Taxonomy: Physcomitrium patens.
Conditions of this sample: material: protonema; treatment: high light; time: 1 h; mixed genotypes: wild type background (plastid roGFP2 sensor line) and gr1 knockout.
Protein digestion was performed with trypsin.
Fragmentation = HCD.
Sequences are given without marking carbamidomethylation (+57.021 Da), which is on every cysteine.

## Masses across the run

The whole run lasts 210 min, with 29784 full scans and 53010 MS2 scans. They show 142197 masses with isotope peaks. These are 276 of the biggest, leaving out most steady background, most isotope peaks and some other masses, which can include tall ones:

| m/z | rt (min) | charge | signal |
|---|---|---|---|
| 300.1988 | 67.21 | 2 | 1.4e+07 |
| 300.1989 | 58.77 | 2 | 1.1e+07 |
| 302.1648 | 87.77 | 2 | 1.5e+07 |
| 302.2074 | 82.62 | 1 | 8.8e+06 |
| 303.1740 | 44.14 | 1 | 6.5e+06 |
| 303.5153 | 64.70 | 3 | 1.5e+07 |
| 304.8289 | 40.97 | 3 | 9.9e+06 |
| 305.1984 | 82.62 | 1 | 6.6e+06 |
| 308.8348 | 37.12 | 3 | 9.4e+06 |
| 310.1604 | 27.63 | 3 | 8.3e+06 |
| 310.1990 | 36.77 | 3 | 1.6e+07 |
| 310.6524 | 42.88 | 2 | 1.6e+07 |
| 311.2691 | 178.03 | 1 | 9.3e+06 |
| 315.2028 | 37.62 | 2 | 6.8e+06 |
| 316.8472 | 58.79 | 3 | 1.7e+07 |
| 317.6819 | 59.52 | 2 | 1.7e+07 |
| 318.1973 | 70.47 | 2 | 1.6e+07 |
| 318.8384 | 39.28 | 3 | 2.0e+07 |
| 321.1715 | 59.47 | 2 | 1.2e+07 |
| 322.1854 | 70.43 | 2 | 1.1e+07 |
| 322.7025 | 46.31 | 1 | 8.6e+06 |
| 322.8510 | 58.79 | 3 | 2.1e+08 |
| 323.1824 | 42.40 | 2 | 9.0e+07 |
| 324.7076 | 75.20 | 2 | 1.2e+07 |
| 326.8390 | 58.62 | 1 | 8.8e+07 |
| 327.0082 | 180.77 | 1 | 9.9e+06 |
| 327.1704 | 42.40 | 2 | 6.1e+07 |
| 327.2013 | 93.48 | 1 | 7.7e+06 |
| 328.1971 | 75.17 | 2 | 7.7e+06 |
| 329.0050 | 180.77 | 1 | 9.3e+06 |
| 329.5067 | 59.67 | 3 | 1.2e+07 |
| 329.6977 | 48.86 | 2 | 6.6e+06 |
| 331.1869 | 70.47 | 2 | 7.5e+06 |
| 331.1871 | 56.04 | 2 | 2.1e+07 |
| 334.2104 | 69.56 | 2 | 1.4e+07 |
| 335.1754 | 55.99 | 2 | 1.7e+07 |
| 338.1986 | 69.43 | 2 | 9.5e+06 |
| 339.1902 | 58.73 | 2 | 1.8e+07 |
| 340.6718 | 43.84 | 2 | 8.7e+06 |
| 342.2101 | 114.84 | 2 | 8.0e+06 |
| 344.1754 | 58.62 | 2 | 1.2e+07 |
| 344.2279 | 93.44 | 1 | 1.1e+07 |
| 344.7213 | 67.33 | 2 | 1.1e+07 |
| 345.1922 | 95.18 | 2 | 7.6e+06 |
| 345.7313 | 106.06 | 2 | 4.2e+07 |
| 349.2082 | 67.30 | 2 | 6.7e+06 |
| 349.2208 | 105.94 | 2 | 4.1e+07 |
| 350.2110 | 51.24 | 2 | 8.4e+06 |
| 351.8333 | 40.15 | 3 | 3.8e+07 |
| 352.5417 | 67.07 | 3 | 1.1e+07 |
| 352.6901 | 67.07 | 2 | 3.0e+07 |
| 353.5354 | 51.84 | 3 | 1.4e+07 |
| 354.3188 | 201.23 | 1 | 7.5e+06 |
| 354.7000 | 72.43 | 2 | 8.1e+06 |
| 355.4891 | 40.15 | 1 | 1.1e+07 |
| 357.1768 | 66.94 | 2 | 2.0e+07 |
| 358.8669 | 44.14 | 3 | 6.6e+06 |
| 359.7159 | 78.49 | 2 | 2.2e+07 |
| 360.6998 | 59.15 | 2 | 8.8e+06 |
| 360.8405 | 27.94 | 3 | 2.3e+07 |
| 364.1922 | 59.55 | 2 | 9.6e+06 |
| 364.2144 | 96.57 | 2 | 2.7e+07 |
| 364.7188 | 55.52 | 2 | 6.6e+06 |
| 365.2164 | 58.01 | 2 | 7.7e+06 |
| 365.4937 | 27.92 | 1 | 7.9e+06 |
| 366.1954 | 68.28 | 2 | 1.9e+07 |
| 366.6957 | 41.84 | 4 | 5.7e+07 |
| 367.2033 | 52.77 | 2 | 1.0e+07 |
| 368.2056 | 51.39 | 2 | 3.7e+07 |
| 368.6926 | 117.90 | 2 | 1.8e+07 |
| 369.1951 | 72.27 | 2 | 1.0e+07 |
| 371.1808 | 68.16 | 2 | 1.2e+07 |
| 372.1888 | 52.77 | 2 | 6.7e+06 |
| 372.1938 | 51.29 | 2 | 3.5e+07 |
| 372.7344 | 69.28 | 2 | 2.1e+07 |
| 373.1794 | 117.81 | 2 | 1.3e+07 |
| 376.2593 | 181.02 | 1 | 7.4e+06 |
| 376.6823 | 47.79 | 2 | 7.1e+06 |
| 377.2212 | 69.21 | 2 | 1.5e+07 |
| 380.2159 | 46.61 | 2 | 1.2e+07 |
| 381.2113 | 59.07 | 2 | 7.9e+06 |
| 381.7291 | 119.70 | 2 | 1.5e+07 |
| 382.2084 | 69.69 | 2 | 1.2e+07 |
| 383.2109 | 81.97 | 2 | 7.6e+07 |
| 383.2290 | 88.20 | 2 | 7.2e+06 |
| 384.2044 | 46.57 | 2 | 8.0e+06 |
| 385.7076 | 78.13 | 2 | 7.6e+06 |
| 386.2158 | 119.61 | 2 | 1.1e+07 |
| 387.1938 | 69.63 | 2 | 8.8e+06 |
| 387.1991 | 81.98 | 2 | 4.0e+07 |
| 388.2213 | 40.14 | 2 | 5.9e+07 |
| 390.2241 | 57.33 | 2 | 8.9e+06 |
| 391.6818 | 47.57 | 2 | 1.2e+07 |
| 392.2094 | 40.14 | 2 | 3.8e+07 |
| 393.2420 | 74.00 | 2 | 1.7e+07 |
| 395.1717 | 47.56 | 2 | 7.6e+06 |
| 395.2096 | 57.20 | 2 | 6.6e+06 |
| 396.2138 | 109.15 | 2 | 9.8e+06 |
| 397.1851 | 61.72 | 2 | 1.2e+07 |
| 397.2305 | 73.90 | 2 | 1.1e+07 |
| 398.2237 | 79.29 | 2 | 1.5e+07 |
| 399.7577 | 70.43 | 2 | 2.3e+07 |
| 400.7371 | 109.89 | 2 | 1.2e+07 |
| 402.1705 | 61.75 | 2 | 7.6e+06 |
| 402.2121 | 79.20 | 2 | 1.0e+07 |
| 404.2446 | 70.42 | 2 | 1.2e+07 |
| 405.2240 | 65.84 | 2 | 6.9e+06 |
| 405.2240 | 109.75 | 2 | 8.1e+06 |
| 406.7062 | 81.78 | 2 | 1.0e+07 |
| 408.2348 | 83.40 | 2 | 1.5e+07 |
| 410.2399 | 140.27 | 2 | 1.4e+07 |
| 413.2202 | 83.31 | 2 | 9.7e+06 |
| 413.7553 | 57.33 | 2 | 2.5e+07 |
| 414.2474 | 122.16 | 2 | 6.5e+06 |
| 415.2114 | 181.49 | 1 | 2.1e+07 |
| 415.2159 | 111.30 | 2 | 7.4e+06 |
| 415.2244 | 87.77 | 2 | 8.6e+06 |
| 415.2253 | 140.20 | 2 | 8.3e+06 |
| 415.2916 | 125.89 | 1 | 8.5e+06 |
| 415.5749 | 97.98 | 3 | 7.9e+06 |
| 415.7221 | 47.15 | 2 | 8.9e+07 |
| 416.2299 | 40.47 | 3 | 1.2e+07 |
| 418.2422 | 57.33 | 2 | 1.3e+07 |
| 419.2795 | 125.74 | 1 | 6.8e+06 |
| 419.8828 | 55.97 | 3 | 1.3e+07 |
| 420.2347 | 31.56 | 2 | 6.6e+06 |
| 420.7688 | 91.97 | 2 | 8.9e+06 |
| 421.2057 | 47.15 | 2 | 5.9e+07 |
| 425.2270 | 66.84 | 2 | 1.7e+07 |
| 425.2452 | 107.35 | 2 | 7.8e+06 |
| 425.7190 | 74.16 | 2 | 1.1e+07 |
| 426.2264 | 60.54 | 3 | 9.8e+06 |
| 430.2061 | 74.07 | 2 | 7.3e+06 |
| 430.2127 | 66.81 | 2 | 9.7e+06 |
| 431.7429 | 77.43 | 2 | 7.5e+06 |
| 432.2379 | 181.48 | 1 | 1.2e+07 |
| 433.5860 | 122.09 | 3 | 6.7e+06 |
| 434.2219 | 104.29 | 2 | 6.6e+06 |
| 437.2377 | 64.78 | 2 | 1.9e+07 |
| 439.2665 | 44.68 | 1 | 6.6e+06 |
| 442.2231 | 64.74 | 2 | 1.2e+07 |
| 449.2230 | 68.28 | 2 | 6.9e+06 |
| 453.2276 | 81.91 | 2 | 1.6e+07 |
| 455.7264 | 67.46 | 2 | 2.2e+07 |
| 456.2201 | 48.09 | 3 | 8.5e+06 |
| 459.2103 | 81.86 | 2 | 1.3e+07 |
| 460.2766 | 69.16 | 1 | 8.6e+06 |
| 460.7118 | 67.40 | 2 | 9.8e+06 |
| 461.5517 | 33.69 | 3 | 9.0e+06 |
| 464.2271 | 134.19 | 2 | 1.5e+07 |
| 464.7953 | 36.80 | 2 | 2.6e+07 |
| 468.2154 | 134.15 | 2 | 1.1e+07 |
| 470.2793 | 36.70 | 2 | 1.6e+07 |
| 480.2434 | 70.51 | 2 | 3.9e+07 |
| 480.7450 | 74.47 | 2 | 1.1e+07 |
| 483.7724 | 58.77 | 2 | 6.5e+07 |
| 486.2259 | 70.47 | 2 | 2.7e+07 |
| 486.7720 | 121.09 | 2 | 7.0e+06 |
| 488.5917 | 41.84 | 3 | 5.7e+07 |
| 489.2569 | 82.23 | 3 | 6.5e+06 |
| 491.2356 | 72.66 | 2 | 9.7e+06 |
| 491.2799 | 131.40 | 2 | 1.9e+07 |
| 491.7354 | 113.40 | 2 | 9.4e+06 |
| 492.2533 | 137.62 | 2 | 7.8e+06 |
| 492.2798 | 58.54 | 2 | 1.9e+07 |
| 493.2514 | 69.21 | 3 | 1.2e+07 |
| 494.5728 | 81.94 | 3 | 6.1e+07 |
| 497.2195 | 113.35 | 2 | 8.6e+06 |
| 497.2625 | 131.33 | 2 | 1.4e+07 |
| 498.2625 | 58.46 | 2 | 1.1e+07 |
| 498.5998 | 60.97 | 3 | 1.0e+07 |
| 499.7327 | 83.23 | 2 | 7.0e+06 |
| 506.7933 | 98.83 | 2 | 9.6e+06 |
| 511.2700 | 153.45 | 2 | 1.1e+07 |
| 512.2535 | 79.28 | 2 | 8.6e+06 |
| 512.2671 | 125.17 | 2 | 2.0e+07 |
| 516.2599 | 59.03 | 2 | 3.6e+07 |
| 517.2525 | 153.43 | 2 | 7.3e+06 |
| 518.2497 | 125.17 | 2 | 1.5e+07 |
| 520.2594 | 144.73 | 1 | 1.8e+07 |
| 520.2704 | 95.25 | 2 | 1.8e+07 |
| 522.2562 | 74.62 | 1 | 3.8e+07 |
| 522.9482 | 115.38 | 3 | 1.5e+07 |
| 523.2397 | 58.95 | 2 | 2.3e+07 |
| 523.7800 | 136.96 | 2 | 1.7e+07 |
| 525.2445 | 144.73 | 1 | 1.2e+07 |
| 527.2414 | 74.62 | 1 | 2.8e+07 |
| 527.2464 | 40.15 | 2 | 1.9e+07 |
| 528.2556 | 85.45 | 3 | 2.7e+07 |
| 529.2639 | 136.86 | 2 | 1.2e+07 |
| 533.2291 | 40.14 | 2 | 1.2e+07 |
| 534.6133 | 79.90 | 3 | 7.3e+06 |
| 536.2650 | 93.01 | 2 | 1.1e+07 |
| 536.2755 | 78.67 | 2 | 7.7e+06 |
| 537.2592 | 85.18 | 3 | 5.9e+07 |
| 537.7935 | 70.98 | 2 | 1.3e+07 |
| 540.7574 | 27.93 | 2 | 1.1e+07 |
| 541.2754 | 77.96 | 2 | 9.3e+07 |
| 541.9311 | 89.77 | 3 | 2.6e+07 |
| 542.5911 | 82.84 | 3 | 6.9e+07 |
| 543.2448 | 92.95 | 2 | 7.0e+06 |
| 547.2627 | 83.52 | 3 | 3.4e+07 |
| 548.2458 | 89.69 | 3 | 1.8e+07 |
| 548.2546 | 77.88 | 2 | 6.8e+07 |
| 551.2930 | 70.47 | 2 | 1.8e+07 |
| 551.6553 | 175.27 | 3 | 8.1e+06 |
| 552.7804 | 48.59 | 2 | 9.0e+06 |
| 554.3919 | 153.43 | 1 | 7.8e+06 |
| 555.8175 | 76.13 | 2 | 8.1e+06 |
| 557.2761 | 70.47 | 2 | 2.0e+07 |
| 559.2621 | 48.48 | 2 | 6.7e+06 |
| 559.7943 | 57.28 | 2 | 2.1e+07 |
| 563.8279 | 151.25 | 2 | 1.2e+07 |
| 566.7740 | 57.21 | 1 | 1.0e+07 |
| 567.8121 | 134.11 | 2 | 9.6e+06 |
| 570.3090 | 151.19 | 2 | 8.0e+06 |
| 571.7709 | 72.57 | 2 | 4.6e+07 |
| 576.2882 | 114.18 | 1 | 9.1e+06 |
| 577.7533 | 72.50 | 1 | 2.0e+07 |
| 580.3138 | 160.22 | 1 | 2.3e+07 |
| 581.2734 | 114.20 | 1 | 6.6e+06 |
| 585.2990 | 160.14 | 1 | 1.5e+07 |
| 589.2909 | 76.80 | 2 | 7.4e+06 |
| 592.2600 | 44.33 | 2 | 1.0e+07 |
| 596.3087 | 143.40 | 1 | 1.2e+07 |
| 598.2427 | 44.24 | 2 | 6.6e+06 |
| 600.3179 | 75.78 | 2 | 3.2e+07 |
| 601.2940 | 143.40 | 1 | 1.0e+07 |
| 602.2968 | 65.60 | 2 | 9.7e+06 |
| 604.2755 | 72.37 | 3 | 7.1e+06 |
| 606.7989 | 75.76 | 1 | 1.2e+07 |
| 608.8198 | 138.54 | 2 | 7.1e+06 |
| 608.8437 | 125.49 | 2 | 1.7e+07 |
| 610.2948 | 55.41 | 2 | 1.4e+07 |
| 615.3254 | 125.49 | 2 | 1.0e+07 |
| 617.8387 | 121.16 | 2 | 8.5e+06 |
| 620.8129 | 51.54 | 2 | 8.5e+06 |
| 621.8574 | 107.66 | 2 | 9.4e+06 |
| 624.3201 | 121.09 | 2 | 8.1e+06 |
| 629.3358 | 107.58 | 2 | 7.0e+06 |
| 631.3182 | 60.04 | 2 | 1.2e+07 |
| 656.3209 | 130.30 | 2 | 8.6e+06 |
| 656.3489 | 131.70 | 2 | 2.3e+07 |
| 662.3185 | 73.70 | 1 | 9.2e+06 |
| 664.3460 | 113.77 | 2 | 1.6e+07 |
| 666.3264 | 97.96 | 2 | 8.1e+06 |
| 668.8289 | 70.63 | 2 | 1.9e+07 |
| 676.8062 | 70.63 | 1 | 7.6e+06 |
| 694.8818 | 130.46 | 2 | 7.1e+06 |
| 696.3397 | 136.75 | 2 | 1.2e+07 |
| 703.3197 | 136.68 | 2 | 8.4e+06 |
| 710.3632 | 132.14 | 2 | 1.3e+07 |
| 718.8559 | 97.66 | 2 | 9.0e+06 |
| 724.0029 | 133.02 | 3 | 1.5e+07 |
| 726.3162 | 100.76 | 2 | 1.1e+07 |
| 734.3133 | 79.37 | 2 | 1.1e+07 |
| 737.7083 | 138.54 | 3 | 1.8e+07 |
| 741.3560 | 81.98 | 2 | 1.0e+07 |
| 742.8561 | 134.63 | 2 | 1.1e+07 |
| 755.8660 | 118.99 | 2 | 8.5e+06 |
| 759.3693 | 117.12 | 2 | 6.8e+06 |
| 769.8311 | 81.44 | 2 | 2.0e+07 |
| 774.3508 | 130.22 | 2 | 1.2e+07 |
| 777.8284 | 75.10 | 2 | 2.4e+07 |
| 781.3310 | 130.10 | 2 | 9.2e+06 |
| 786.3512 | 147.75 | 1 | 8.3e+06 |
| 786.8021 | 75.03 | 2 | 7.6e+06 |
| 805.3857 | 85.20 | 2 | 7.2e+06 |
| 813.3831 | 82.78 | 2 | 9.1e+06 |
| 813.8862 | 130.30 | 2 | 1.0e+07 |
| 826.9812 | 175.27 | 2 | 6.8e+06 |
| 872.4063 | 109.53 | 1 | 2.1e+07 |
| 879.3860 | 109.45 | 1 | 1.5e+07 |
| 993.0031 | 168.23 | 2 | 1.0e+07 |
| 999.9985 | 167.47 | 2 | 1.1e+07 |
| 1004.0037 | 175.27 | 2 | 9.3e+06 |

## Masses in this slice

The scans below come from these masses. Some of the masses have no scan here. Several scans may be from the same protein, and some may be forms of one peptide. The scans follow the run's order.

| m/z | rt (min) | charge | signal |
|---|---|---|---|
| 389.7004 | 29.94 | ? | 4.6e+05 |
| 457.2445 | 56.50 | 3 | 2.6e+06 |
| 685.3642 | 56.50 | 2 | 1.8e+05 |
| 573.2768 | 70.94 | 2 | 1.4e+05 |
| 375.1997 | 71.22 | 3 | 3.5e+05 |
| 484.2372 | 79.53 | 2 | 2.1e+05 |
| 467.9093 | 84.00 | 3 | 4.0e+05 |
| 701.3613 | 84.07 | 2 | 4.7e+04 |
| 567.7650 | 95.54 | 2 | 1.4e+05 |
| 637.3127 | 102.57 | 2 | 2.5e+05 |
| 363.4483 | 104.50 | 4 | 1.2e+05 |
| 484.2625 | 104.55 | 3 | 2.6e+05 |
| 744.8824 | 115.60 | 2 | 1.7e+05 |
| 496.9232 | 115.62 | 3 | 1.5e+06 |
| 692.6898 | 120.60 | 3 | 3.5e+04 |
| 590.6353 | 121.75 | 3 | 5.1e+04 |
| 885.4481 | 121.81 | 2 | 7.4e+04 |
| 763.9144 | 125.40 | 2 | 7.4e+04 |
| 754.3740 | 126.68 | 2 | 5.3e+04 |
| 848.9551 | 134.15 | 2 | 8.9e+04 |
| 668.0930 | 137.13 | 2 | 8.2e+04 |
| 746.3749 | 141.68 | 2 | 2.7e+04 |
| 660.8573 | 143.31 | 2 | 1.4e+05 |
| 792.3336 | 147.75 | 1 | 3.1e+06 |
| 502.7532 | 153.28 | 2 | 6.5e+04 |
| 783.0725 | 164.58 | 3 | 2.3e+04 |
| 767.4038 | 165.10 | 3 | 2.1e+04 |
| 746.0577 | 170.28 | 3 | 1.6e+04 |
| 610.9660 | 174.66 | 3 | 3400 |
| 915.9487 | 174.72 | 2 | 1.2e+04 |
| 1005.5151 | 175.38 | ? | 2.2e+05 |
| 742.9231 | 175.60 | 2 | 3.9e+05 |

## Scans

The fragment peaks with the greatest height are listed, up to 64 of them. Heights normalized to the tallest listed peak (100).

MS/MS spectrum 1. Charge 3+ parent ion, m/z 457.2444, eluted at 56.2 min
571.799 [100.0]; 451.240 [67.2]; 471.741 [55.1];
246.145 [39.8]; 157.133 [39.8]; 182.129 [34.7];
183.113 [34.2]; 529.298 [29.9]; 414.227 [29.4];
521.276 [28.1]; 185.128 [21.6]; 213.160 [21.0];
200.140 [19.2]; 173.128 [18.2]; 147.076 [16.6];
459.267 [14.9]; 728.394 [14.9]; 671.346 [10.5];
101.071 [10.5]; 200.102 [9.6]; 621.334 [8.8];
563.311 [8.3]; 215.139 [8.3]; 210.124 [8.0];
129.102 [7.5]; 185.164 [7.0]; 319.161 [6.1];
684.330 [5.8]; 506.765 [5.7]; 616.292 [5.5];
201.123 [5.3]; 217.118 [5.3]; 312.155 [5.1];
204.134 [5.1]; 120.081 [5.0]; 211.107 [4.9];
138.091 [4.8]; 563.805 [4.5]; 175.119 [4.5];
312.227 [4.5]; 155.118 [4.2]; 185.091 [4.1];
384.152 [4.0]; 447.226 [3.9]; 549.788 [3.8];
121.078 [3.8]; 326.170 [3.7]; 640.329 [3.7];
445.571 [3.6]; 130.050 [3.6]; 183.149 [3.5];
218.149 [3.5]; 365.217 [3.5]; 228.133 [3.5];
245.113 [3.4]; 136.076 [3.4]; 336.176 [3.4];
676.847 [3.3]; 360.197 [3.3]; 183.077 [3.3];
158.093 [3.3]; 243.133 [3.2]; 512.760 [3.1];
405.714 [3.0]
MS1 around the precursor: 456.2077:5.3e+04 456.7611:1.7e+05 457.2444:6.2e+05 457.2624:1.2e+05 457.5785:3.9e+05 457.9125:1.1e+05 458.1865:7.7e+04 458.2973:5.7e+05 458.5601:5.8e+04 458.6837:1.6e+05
Fragment ions: 175.12 -> y1+ +R | 360.20 -> y3+ +QG | 459.27 -> y4+ +V | 671.35 -> y6+ +PD | 336.18 -> y6++ | 414.23 -> y7++ +R | 471.74 -> y8++ +D | 521.28 -> y9++ +V | 571.80 -> y10++ +T | 621.33 -> y11++ +V | 228.13 -> b2+ +QV | 158.09 -> y1-NH3+ | 405.71 -> y7-NH3++ | 512.76 -> y9-NH3++ | 210.12 -> b2-H2O+ | 211.11 -> b2-NH3+ | 312.16 -> b3-NH3+ | 447.23 -> b8-H2O++ | 101.07 -> a1+ | 200.14 -> a2+ | 451.24 -> parent-H2O+++ | 173.13 -> VT-CO internal | 183.11 -> VT-H2O internal | 201.12 -> VT internal
Assignment: QVTVDRPDVQGR
Confidence: 0.99

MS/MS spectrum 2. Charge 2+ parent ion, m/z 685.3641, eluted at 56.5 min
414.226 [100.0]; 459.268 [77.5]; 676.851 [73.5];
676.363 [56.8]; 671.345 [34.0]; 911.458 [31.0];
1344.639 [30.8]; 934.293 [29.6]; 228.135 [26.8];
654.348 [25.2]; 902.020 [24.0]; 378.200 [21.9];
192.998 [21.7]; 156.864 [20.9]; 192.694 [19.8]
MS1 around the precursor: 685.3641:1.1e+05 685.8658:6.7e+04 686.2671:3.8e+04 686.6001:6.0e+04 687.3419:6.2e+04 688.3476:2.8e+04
Same neutral mass as scan 1, in a different charge state and at about the same time. The peaks in common include scan 1's b2+, y4+, y6+ and y7++.
Fragment ions: 459.27 -> y4+ | 671.35 -> y6+ +PD | 414.23 -> y7++ +R | 228.14 -> b2+ +QV | 911.46 -> b8+ | 676.36 -> parent-H2O++ | 676.85 -> parent-NH3++
Assignment: QVTVDRPDVQGR
Confidence: 0.90

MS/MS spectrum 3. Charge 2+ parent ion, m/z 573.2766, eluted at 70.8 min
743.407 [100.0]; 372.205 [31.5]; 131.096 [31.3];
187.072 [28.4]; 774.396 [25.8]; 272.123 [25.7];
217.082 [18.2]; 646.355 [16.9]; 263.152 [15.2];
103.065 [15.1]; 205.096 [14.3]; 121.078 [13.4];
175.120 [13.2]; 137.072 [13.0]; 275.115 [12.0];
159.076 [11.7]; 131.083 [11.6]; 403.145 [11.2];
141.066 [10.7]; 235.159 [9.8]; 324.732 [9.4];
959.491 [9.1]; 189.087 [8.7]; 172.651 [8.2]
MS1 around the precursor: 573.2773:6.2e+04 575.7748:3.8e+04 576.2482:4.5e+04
Fragment ions: 175.12 -> y1+ +R | 646.36 -> y6+ | 743.41 -> y7+ +P | 372.21 -> y7++ | 959.49 -> y9+ +DT | 187.07 -> b2+ +AD | 403.15 -> b4+ +DT | 159.08 -> a2+ | 189.09 -> DT-CO internal | 217.08 -> DT internal
Assignment: ADDTPAELASR
Confidence: 0.90

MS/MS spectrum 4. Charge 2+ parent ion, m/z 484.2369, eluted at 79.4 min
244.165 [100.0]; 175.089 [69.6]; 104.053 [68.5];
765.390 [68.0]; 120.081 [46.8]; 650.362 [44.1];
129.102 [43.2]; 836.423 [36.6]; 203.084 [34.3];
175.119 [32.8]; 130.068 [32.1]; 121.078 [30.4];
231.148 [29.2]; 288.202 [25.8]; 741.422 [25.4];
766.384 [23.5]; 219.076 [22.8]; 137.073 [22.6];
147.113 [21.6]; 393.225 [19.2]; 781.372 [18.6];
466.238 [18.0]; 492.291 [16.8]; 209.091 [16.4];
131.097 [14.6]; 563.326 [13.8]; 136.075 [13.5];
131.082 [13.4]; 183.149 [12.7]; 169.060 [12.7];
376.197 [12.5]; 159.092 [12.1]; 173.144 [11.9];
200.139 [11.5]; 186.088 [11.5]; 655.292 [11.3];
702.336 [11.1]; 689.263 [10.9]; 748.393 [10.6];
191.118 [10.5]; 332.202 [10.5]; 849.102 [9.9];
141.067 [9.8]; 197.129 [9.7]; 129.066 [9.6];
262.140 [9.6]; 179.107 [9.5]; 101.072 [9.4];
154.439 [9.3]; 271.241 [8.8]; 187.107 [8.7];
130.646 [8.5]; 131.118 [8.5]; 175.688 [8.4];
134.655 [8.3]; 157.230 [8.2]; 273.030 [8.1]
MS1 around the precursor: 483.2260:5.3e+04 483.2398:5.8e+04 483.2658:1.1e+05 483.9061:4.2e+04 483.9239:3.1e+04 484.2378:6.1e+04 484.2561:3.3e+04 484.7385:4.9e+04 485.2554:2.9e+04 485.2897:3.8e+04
Fragment ions: 175.12 -> y1+ +R | 393.23 -> y3+ +FA | 492.29 -> y4+ +V | 563.33 -> y5+ +A | 650.36 -> y6+ +S | 765.39 -> y7+ +D | 836.42 -> y8+ +A | 203.08 -> b2+ +MA | 376.20 -> y3-NH3+ | 175.09 -> a2+ | 104.05 -> immonium M | 120.08 -> immonium F
Assignment: MADSAVFAR
Confidence: 0.99

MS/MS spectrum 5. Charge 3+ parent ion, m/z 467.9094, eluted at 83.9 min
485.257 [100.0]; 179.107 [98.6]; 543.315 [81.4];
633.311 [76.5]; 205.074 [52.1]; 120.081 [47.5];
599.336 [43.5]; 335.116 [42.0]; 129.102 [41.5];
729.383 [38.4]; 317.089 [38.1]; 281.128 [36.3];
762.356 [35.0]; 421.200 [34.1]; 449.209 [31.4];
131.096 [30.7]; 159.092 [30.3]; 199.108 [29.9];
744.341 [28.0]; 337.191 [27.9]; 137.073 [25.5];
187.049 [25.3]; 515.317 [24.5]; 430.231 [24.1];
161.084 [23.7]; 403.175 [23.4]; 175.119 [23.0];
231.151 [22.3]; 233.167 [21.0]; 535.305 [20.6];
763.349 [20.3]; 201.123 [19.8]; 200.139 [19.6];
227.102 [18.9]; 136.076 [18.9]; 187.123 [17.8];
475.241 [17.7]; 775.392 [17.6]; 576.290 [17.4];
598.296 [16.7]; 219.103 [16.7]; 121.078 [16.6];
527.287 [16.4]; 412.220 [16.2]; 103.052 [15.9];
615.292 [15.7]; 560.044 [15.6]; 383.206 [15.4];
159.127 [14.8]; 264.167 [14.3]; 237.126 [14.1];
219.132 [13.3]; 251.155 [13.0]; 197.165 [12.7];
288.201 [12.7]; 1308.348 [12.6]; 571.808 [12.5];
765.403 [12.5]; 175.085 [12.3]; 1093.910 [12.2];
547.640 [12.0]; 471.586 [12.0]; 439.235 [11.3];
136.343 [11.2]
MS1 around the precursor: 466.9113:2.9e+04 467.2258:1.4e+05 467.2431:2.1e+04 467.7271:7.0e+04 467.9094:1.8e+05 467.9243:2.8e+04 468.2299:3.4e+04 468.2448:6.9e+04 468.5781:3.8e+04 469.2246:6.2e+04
Fragment ions: 175.12 -> y1+ +R | 475.24 -> y3+ +NW | 576.29 -> y4+ +T | 633.31 -> y5+ +G | 762.36 -> y6+ +E | 430.23 -> b4+ | 543.32 -> b5+ +L | 744.34 -> y6-H2O+ | 421.20 -> y7-H2O++ | 412.22 -> b4-H2O+ | 515.32 -> a5+ | 159.09 -> immonium W
Assignment: KVSDLPEGTNWR
Confidence: 0.99

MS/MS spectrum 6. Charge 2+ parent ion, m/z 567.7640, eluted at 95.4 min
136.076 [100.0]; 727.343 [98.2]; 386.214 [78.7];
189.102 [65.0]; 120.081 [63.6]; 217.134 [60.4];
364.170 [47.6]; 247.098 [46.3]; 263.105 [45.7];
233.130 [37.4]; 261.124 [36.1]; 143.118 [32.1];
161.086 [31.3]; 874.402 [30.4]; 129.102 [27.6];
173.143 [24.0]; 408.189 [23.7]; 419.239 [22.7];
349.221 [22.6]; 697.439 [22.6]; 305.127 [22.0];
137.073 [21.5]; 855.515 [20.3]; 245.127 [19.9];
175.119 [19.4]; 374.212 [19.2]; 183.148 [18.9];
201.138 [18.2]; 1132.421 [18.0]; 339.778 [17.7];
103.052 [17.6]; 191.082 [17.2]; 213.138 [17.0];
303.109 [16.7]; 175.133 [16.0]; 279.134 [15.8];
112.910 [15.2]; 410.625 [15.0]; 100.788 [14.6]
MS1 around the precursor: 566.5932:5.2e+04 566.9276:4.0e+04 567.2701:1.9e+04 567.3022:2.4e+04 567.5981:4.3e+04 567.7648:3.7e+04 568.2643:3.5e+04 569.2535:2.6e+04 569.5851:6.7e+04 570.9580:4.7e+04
Fragment ions: 175.12 -> y1+ +R | 386.21 -> y3+ +PN | 727.34 -> y6+ +PED | 364.17 -> y6++ | 874.40 -> y7+ +F | 261.12 -> b2+ +YP | 408.19 -> b3+ +F | 233.13 -> a2+ | 217.13 -> PF-CO internal | 245.13 -> PF internal | 120.08 -> immonium F | 136.08 -> immonium Y
Assignment: YPFPEDPNR
Confidence: 0.90

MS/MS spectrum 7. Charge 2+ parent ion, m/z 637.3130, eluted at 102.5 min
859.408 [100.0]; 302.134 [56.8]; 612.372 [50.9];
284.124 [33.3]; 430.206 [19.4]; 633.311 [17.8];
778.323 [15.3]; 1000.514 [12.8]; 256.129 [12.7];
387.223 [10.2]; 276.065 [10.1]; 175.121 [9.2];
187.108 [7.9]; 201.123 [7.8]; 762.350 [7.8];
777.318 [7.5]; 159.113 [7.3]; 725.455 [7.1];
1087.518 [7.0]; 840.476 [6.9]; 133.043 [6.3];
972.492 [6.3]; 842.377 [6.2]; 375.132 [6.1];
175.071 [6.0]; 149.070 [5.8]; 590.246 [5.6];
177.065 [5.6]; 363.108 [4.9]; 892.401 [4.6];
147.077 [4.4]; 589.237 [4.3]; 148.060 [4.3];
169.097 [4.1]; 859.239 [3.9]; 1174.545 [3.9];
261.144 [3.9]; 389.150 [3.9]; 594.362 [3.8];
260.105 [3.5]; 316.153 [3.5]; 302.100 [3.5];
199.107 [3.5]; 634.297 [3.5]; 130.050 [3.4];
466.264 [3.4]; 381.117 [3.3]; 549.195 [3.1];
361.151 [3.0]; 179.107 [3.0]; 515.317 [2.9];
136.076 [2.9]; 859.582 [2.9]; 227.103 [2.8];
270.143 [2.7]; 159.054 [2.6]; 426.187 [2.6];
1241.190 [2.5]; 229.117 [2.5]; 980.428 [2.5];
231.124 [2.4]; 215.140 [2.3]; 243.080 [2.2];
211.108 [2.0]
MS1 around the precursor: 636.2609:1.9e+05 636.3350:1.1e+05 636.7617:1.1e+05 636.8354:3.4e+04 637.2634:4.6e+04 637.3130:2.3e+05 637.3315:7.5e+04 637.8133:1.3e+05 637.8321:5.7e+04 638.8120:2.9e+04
Relative to scan 5, this peptide measures about 128.09 Da lighter. Recurring here: scan 5's y1+, y5+ and y6+. Moved by the same mass: scan 5's b4+ to 302.13 (b3+ here).
Fragment ions: 175.12 -> y1+ +R | 633.31 -> y5+ | 762.35 -> y6+ +E | 859.41 -> y7+ +P | 430.21 -> y7++ | 972.49 -> y8+ +L | 1087.52 -> y9+ +D | 1174.55 -> y10+ +S | 187.11 -> b2+ +VS | 302.13 -> b3+ +D | 842.38 -> y7-NH3+ | 169.10 -> b2-H2O+ | 284.12 -> b3-H2O+ | 159.11 -> a2+ | 199.11 -> PE-CO internal | 201.12 -> DL-CO internal | 227.10 -> PE internal | 229.12 -> DL internal | 316.15 -> SDL internal
Assignment: VSDLPEGTNWR
Confidence: 0.99

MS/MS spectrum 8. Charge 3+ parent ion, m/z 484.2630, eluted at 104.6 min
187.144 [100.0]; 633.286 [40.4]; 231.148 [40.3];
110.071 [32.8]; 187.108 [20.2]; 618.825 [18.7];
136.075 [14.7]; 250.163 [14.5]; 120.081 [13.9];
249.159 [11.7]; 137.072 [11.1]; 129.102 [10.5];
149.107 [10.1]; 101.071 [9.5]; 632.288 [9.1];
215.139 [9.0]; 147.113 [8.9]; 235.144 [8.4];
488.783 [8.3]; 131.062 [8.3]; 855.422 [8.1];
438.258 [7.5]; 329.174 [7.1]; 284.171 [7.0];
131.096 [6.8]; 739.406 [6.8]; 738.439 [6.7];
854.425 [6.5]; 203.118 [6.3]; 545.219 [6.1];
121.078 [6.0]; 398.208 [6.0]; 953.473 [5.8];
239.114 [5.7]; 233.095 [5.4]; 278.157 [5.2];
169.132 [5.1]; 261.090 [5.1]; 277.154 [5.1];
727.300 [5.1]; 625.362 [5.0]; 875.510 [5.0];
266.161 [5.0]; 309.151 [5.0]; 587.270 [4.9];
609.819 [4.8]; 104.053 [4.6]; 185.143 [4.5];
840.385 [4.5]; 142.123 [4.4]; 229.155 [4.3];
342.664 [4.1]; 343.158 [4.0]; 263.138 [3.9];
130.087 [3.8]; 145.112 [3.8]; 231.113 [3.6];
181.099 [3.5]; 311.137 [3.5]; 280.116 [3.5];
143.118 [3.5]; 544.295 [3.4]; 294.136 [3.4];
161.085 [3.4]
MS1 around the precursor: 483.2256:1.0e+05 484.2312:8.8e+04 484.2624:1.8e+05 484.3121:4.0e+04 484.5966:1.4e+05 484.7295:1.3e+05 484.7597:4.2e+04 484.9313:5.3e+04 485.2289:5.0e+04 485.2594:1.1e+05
Fragment ions: 147.11 -> y1+ +K | 284.17 -> y2+ +H | 625.36 -> y5+ +DIL | 875.51 -> y7+ +HI | 438.26 -> y7++ | 488.78 -> y8++ +T | 618.83 -> y10++ +ME | 215.14 -> b2+ +TI | 129.10 -> y1-H2O+ | 130.09 -> y1-NH3+ | 266.16 -> y2-H2O+ | 544.30 -> y9-H2O++ | 609.82 -> y10-H2O++ | 187.14 -> a2+ | 104.05 -> immonium M | 110.07 -> immonium H
Assignment: TIMETHIDILHK
Confidence: 0.99

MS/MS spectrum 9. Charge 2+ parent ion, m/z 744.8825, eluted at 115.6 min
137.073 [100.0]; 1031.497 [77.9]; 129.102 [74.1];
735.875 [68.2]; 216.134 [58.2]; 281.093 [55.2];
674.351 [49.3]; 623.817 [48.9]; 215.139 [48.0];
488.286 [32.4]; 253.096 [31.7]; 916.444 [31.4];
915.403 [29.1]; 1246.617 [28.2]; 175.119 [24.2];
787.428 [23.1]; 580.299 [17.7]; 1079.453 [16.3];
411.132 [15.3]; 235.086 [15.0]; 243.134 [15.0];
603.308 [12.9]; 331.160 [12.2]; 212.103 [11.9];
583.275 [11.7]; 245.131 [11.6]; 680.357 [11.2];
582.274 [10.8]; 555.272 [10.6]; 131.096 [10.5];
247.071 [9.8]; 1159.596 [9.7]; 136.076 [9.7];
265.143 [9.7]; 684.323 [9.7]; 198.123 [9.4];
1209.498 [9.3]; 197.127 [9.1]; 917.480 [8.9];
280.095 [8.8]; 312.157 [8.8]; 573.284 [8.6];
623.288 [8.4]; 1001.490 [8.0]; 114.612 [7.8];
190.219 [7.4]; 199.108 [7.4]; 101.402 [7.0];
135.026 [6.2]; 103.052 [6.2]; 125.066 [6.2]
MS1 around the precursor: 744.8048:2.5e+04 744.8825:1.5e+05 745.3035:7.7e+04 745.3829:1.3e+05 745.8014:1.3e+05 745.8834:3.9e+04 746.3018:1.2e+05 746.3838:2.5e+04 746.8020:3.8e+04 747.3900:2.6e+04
Fragment ions: 175.12 -> y1+ +R | 488.29 -> y4+ +ALE | 603.31 -> y5+ +D | 674.35 -> y6+ +A | 787.43 -> y7+ +I | 1031.50 -> y9+ +DE | 1159.60 -> y10+ +K | 580.30 -> y10++ | 1246.62 -> y11+ +S | 623.82 -> y11++ | 680.36 -> y12++ +I | 243.13 -> b2+ +EI | 573.28 -> b5+ +SKD | 1001.49 -> b9+ | 312.16 -> b3-H2O+ | 555.27 -> b5-H2O+ | 684.32 -> b6-H2O+ | 215.14 -> a2+ | 735.88 -> parent-H2O++ | 198.12 -> SK-H2O internal | 216.13 -> SK internal | 331.16 -> SKD internal
Assignment: EISKDEIADALER
Confidence: 0.99

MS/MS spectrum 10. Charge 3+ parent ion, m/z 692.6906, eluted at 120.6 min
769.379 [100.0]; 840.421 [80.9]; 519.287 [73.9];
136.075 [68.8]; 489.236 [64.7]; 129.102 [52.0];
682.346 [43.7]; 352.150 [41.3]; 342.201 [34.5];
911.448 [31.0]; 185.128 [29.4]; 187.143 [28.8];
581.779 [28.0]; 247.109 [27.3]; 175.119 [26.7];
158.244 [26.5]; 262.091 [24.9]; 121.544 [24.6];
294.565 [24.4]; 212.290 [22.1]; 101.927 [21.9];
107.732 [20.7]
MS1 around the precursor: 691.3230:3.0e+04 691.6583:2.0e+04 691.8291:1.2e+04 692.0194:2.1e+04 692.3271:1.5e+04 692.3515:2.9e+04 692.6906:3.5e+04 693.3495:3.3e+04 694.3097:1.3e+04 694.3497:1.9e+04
Fragment ions: 175.12 -> y1+ +R | 519.29 -> y5+ | 682.35 -> y6+ +Y | 769.38 -> y7+ +S | 840.42 -> y8+ +A | 911.45 -> y9+ +A | 185.13 -> LA internal | 136.08 -> immonium Y
Assignment: YKDGVLLASDTAASYGSTVR via the M+2 peak
Confidence: 0.90

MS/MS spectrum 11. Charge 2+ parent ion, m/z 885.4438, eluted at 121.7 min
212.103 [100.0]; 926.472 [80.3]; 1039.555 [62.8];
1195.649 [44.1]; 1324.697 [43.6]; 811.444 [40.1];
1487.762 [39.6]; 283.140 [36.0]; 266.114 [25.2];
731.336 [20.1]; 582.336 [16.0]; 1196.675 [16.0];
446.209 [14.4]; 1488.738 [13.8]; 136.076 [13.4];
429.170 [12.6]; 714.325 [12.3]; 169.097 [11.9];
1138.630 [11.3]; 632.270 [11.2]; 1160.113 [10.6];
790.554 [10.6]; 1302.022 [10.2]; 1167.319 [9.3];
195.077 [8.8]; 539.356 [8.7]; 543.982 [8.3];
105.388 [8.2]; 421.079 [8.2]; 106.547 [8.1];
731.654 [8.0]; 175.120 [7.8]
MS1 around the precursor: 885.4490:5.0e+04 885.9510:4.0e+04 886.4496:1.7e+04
Fragment ions: 175.12 -> y1+ +R | 582.34 -> y5+ | 811.44 -> y8+ +GTA | 926.47 -> y9+ +N(deam) | 1039.56 -> y10+ +I | 1138.63 -> y11+ +V | 1195.65 -> y12+ +G | 1324.70 -> y13+ +E | 1487.76 -> y14+ +Y | 212.10 -> b2+ +NP | 283.14 -> b3+ +A | 446.21 -> b4+ +Y | 632.27 -> b6+ +EG | 731.34 -> b7+ +V | 195.08 -> b2-NH3+ | 266.11 -> b3-NH3+ | 429.17 -> b4-NH3+ | 169.10 -> PA internal | 136.08 -> immonium Y
Assignment: NPAYEGVIN(deam)GTAPNPVR
Confidence: 0.99

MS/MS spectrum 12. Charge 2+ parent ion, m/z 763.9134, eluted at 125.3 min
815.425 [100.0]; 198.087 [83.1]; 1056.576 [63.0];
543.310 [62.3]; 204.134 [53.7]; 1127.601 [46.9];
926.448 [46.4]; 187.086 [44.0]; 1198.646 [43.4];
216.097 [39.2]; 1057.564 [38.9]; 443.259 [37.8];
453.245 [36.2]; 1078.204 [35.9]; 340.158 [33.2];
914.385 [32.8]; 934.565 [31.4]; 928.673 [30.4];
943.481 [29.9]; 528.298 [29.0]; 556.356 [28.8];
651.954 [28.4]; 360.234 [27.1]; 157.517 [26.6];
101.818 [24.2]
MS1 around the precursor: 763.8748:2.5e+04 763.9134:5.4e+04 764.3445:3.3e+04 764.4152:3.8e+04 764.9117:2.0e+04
Fragment ions: 204.13 -> y2+ +GK | 543.31 -> y5+ +PEL | 815.43 -> y8+ +GTN | 943.48 -> y9+ +Q | 1056.58 -> y10+ +L | 1127.60 -> y11+ +A | 1198.65 -> y12+ +A | 216.10 -> b3+ +GSA | 926.45 -> y9-NH3+ | 198.09 -> b3-H2O+ | 453.25 -> b6-H2O+
Assignment: GSALAALQGTNPELGK
Confidence: 0.99

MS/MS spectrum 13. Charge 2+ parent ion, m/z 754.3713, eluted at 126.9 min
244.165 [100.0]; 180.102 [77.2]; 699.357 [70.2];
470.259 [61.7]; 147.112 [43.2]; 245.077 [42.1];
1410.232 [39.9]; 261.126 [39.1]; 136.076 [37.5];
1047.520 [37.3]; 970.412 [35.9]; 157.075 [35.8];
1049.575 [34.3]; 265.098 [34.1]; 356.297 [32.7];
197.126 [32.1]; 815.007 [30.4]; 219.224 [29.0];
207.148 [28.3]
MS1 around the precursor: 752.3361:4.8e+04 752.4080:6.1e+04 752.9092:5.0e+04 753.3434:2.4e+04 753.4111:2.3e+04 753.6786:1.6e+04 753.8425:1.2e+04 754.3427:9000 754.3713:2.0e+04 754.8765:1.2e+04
Fragment ions: 147.11 -> y1+ +K | 244.17 -> y2+ +P | 470.26 -> y4+ +PE | 261.13 -> b2+ +LM(ox) | 197.13 -> b2-CH4SO+ | 136.08 -> immonium Y
Assignment: LM(ox)EAVDSYIPEPK
Confidence: 0.90

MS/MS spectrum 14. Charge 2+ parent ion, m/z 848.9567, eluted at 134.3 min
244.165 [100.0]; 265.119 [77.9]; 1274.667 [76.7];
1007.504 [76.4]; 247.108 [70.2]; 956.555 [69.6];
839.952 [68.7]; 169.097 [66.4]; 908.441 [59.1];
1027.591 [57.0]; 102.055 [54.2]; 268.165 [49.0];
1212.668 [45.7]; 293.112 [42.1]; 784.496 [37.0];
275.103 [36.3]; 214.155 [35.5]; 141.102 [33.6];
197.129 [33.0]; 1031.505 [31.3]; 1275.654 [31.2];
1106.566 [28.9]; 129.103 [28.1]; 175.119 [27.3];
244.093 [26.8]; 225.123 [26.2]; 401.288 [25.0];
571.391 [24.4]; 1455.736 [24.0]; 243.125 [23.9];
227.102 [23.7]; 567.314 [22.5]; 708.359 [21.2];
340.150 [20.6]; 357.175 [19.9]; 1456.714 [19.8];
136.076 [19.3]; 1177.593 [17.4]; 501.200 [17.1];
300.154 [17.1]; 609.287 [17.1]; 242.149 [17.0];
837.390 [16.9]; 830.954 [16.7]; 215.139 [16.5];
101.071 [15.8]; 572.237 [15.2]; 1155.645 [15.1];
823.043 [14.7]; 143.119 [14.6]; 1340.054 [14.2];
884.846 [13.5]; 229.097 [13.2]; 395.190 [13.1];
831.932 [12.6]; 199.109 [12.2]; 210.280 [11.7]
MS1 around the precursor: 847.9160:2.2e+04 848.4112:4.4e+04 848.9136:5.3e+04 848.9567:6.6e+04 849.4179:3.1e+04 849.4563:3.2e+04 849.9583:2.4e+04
Fragment ions: 175.12 -> y1+ +R | 401.29 -> y3+ +LI | 571.39 -> y5+ +GL | 784.50 -> y7+ +NV | 956.56 -> y9+ +GD | 1027.59 -> y10+ +A | 1155.65 -> y11+ +Q | 1212.67 -> y12+ +G | 1455.74 -> y14+ +DQ | 242.15 -> b2+ +QL | 357.18 -> b3+ +D | 225.12 -> b2-NH3+ | 340.15 -> b3-NH3+ | 101.07 -> a1+ | 214.16 -> a2+ | 839.95 -> parent-H2O++ | 244.09 -> AGD internal
Assignment: QLDQGQAGDNVGLLIR
Confidence: 0.99

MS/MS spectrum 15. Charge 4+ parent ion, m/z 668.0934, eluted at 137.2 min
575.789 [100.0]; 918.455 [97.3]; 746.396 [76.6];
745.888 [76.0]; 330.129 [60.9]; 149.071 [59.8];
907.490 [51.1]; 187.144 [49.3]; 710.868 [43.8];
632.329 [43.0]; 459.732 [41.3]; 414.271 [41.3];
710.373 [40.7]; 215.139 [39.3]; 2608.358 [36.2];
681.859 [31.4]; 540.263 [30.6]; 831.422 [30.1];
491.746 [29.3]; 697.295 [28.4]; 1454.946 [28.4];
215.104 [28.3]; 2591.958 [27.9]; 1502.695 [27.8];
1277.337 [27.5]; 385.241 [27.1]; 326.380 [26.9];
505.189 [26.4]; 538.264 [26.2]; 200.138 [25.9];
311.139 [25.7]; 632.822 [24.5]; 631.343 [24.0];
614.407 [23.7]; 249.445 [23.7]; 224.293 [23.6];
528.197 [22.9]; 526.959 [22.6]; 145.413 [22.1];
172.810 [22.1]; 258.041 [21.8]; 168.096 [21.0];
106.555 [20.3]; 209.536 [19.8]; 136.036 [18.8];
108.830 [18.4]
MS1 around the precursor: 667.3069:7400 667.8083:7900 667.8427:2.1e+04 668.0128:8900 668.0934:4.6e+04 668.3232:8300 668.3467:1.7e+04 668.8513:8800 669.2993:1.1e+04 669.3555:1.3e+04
Fragment ions: 414.27 -> y4+ | 918.46 -> y8+ | 459.73 -> y8++ | 215.14 -> b2+ +TL | 385.24 -> b4+ +VA | 540.26 -> b10++ | 575.79 -> b11++ +A | 632.33 -> b12++ +L | 681.86 -> b13++ +V | 710.37 -> b14++ +G | 745.89 -> b15++ +A | 200.14 -> y2-H2O+ | 187.14 -> a2+ | 505.19 -> PEYD internal | 746.40 -> b15++ 13C
Assignment: TLVAYHEAGHALVGALM(ox)PEYDPVAK via the M+1 peak
Confidence: 0.90

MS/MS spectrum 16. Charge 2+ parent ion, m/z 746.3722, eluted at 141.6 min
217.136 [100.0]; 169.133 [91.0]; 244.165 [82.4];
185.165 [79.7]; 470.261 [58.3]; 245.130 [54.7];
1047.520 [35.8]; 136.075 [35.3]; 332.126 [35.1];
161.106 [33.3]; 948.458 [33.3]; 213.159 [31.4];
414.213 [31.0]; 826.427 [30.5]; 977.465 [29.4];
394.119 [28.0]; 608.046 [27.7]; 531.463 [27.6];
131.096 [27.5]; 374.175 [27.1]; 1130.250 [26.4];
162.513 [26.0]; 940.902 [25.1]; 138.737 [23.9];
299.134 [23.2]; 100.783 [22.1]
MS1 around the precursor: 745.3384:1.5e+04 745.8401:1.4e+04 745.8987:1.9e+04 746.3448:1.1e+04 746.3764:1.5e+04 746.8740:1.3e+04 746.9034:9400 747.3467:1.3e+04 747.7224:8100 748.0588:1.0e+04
Compared with scan 13, the neutral mass is about 16.00 Da lighter. Recurring here: scan 13's y2+ and y4+. Moved by the same mass: scan 13's b2+ to 245.13.
Fragment ions: 244.17 -> y2+ +PK | 470.26 -> y4+ +PE | 948.46 -> y8+ | 1047.52 -> y9+ +V | 245.13 -> b2+ +LM | 374.18 -> b3+ +E | 217.14 -> a2+ | 332.13 -> MEA internal | 136.08 -> immonium Y
Assignment: LMEAVDSYIPEPK
Confidence: 0.99

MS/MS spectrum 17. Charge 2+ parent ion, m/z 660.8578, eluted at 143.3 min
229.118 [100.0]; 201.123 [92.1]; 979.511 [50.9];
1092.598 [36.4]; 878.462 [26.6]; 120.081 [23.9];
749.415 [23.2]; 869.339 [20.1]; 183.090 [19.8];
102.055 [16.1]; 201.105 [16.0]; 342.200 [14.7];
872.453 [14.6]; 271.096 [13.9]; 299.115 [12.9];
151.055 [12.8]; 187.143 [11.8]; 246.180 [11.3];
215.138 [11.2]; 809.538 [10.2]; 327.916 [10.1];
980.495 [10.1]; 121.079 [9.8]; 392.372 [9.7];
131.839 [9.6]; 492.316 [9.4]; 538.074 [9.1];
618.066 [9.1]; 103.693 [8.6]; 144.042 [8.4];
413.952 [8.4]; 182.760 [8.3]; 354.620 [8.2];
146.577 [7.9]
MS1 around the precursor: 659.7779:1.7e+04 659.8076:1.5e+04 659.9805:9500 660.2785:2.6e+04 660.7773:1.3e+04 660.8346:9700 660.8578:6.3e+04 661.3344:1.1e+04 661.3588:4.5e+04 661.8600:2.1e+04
Fragment ions: 246.18 -> y2+ +VK | 492.32 -> y4+ +FV | 749.42 -> y7+ +AAD | 878.46 -> y8+ +E | 979.51 -> y9+ +T | 1092.60 -> y10+ +L | 229.12 -> b2+ +VE | 342.20 -> b3+ +L | 201.12 -> a2+ | 187.14 -> LT-CO internal | 215.14 -> LT internal | 102.06 -> immonium E | 120.08 -> immonium F
Assignment: VELTEAADFVVK
Confidence: 0.99

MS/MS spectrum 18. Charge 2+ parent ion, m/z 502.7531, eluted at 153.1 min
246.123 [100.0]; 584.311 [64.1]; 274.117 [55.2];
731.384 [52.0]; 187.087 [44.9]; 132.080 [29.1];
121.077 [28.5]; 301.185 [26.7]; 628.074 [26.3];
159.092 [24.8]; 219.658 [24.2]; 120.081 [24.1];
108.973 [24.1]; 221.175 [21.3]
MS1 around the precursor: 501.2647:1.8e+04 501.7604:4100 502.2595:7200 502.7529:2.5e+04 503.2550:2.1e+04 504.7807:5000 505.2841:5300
Fragment ions: 301.19 -> y3+ +GPK | 584.31 -> y5+ +PW | 731.38 -> y6+ +F | 274.12 -> b2+ +SW | 246.12 -> a2+ | 120.08 -> immonium F | 159.09 -> immonium W
Assignment: SWFPWGPK
Confidence: 0.75

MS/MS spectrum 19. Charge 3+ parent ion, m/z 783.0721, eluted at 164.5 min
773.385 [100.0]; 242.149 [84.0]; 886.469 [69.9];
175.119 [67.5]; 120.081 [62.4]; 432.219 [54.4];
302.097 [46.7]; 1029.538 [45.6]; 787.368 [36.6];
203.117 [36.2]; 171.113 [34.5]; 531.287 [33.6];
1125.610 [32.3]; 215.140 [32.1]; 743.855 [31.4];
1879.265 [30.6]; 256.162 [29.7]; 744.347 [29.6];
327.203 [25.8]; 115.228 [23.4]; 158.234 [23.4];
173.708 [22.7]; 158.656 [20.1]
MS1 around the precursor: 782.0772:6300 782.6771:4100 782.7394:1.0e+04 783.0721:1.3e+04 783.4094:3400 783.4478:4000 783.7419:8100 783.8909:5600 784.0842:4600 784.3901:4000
Fragment ions: 175.12 -> y1+ +R | 432.22 -> y3+ +QE | 531.29 -> y4+ +V | 773.39 -> y6+ +NQ | 886.47 -> y7+ +L | 743.86 -> y13++ | 787.37 -> y14++ +S | 171.11 -> b2+ +GL | 242.15 -> b3+ +A | 215.14 -> IT internal | 327.20 -> VLN internal | 120.08 -> immonium F
Assignment: GLAITFVASPSDSDVLNQVQER via the M+1 peak
Confidence: 0.90

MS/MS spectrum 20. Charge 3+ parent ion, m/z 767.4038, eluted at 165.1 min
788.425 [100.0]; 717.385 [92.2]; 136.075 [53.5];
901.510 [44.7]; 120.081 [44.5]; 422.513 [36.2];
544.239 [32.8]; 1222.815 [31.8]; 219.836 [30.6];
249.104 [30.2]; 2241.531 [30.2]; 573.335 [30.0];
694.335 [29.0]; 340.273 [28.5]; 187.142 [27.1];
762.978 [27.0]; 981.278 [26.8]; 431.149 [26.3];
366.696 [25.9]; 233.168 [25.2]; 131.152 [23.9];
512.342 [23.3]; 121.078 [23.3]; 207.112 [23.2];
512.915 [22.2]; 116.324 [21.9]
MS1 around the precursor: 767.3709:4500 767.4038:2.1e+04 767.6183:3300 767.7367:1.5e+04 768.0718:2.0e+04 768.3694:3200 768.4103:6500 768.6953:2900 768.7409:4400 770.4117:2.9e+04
Fragment ions: 573.34 -> y5+ | 717.39 -> y7+ +GS | 788.43 -> y8+ +A | 901.51 -> y9+ +L | 544.24 -> b4+
Assignment: WDELIQGSTGVVNLAGSPISTR
Confidence: 0.90

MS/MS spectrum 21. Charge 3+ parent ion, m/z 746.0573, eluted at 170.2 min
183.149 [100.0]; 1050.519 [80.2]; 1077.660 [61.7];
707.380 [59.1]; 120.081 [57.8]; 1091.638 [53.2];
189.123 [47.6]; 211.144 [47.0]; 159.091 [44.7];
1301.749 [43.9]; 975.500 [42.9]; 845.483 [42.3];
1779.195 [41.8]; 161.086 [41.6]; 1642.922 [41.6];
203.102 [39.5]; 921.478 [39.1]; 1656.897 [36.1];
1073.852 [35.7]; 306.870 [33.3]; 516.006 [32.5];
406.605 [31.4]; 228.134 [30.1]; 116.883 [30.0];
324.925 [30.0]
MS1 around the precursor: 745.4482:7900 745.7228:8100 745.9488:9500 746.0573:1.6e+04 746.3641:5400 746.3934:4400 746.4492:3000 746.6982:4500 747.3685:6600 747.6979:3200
Fragment ions: 707.38 -> y6+ | 921.48 -> y8+ +DV | 1050.52 -> y9+ +E | 228.13 -> b2+ +NL | 975.50 -> b8+ | 120.08 -> immonium F
Assignment: NLDKPFLM(ox)PIEDVFSIQGR via the M+1 peak
Confidence: 0.90

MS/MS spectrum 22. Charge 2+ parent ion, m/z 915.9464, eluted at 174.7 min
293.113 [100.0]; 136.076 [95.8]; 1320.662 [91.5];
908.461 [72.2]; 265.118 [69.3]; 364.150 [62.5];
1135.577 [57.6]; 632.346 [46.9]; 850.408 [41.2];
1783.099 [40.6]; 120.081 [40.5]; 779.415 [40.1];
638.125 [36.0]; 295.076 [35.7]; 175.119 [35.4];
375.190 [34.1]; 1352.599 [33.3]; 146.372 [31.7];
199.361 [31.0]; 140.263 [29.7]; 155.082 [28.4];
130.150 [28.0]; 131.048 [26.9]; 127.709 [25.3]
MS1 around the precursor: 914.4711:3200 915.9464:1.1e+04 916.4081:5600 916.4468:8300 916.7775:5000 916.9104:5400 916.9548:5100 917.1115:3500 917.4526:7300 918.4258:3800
Fragment ions: 175.12 -> y1+ +R | 632.35 -> y5+ | 779.42 -> y6+ +F | 908.46 -> y7+ +E | 1135.58 -> y9+ +NL | 1320.66 -> y11+ +GQ | 293.11 -> b2+ +YE | 364.15 -> b3+ +A | 265.12 -> a2+ | 120.08 -> immonium F | 136.08 -> immonium Y
Assignment: YEAFGQNLEFSWLAR
Confidence: 0.99

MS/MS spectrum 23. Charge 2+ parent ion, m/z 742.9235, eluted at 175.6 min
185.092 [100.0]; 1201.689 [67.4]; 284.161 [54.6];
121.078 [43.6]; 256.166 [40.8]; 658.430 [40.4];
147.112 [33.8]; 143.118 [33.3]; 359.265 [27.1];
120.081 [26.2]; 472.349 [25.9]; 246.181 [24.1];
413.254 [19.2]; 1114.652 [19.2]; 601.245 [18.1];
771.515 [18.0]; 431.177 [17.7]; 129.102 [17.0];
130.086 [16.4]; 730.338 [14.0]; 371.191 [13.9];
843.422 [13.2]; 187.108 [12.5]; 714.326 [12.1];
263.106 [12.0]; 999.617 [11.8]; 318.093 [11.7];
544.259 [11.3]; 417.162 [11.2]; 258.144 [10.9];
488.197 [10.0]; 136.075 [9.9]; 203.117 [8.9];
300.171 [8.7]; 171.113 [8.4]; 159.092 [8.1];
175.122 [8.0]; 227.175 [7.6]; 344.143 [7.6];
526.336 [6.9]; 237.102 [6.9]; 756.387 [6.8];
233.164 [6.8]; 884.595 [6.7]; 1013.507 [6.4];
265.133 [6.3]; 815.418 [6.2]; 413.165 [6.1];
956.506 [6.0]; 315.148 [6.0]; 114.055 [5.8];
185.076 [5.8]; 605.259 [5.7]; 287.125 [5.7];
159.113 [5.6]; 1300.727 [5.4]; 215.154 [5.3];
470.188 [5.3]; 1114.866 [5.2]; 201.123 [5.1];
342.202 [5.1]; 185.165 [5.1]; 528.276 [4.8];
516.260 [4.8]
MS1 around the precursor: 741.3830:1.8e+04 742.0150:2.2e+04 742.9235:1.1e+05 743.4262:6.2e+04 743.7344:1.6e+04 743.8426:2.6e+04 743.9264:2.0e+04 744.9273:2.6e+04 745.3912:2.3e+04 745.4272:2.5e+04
Fragment ions: 147.11 -> y1+ +K | 246.18 -> y2+ +V | 359.27 -> y3+ +L | 472.35 -> y4+ +L | 658.43 -> y5+ +W | 771.52 -> y6+ +I | 884.60 -> y7+ +L | 999.62 -> y8+ +D | 1114.65 -> y9+ +D | 1201.69 -> y10+ +S | 114.06 -> b1+ +(ac)-A | 185.09 -> b2+ +A | 284.16 -> b3+ +V | 371.19 -> b4+ +S | 601.25 -> b6+ +DD | 714.33 -> b7+ +L | 1013.51 -> b9+ +IW | 129.10 -> y1-H2O+ | 130.09 -> y1-NH3+ | 256.17 -> a3+ | 143.12 -> AV-CO internal | 159.11 -> VS-CO internal | 171.11 -> AV internal | 187.11 -> VS internal | 227.18 -> LI internal | 258.14 -> AVS internal | 300.17 -> IW internal | 318.09 -> SDD internal | 342.20 -> DLI internal | 344.14 -> DDL internal | 413.25 -> LIW internal | 417.16 -> VSDD internal | 431.18 -> SDDL internal | 526.34 -> LIWL internal | 159.09 -> immonium W
Assignment: (ac)-AAVSDDLIWLLVK
Confidence: 0.99

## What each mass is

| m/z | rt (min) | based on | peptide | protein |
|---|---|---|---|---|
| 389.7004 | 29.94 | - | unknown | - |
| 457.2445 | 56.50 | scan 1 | QVTVDRPDVQGR | AAA+ ATPase domain-containing protein (A0A7I4CKH4) |
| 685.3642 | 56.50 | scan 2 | QVTVDRPDVQGR | AAA+ ATPase domain-containing protein (A0A7I4CKH4) |
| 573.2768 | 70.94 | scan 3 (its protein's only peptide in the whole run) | ADDTPAELASR | phosphoribosylglycinamide formyltransferase 1 (A0A2K1JMG4) (rests on one peptide) |
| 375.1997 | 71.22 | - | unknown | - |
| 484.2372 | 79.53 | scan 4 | MADSAVFAR | Thioredoxin domain-containing protein (A0A2K1JMR9) |
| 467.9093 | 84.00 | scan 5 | KVSDLPEGTNWR | AAA+ ATPase domain-containing protein (A0A7I4CKH4) |
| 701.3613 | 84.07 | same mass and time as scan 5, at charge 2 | KVSDLPEGTNWR | AAA+ ATPase domain-containing protein (A0A7I4CKH4) |
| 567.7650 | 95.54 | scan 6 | YPFPEDPNR | V-type proton ATPase subunit a (A0A2K1ICJ6) |
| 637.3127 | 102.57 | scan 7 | VSDLPEGTNWR | AAA+ ATPase domain-containing protein (A0A7I4CKH4) |
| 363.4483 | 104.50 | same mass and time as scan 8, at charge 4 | TIMETHIDILHK | AAA+ ATPase domain-containing protein (A0A7I4CKH4) |
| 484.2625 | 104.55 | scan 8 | TIMETHIDILHK | AAA+ ATPase domain-containing protein (A0A7I4CKH4) |
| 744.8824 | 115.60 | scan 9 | EISKDEIADALER | AAA+ ATPase domain-containing protein (A0A7I4CKH4) |
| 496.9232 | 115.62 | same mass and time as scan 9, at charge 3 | EISKDEIADALER | AAA+ ATPase domain-containing protein (A0A7I4CKH4) |
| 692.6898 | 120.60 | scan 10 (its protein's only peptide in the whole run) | YKDGVLLASDTAASYGSTVR via the M+2 peak | Proteasome subunit beta (A9RDU9) (rests on one peptide) |
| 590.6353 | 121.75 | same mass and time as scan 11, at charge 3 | NPAYEGVIN(deam)GTAPNPVR | DUF1731 domain-containing protein (A0A7I4E3K8) |
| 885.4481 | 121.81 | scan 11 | NPAYEGVIN(deam)GTAPNPVR | DUF1731 domain-containing protein (A0A7I4E3K8) |
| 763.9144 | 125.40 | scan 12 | GSALAALQGTNPELGK | Elongation factor Tu (A0A2K1IVK9) |
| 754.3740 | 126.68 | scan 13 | LM(ox)EAVDSYIPEPK | Elongation factor Tu (A0A2K1IVK9) |
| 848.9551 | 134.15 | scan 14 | QLDQGQAGDNVGLLIR | Elongation factor Tu (A0A2K1IVK9) |
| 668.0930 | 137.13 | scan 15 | TLVAYHEAGHALVGALM(ox)PEYDPVAK via the M+1 peak | AAA+ ATPase domain-containing protein (A0A7I4CKH4) |
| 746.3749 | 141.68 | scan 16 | LMEAVDSYIPEPK | Elongation factor Tu (A0A2K1IVK9) |
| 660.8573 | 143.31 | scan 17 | VELTEAADFVVK | Single-stranded DNA binding protein Ssb-like OB fold domain-containing protein (A9TST7) |
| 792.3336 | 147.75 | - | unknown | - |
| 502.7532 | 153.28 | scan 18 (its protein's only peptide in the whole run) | SWFPWGPK (uncertain) | J domain-containing protein (A0A7I3ZN76), if the peptide is right (rests on one peptide) |
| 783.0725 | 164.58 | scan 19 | GLAITFVASPSDSDVLNQVQER via the M+1 peak | RNA helicase (A9SV98) |
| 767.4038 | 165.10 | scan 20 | WDELIQGSTGVVNLAGSPISTR | DUF1731 domain-containing protein (A0A7I4E3K8) |
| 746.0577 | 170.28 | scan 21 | NLDKPFLM(ox)PIEDVFSIQGR via the M+1 peak | Elongation factor Tu (A0A2K1IVK9) |
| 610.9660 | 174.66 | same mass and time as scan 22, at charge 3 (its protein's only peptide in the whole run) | YEAFGQNLEFSWLAR | Coenzyme Q-binding protein COQ10 START domain-containing protein (A0A7I4CUJ3) (rests on one peptide) |
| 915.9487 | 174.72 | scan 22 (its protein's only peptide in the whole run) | YEAFGQNLEFSWLAR | Coenzyme Q-binding protein COQ10 START domain-containing protein (A0A7I4CUJ3) (rests on one peptide) |
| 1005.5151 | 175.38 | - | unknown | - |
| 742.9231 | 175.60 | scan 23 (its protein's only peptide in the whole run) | (ac)-AAVSDDLIWLLVK | Ribosomal eL28/Mak16 domain-containing protein (A0A2K1LA52) (rests on one peptide) |

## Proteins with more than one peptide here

- Scans 1, 2, 5, 7, 8, 9 and 15: 6 peptides of AAA+ ATPase domain-containing protein (LOC112275813, A0A7I4CKH4). These scans cover residues 148-159, 448-459, 511-523, 541-565 and 697-708 of its 738 residues.
- Scans 11 and 20: 2 peptides of DUF1731 domain-containing protein (A0A7I4E3K8). These scans cover residues 222-243 and 383-399 of its 468 residues.
- Scans 12, 13, 14, 16 and 21: 4 peptides of Elongation factor Tu (LOC112272962, A0A2K1IVK9). These scans cover residues 312-327, 333-345, 347-365 and 408-423 of its 537 residues.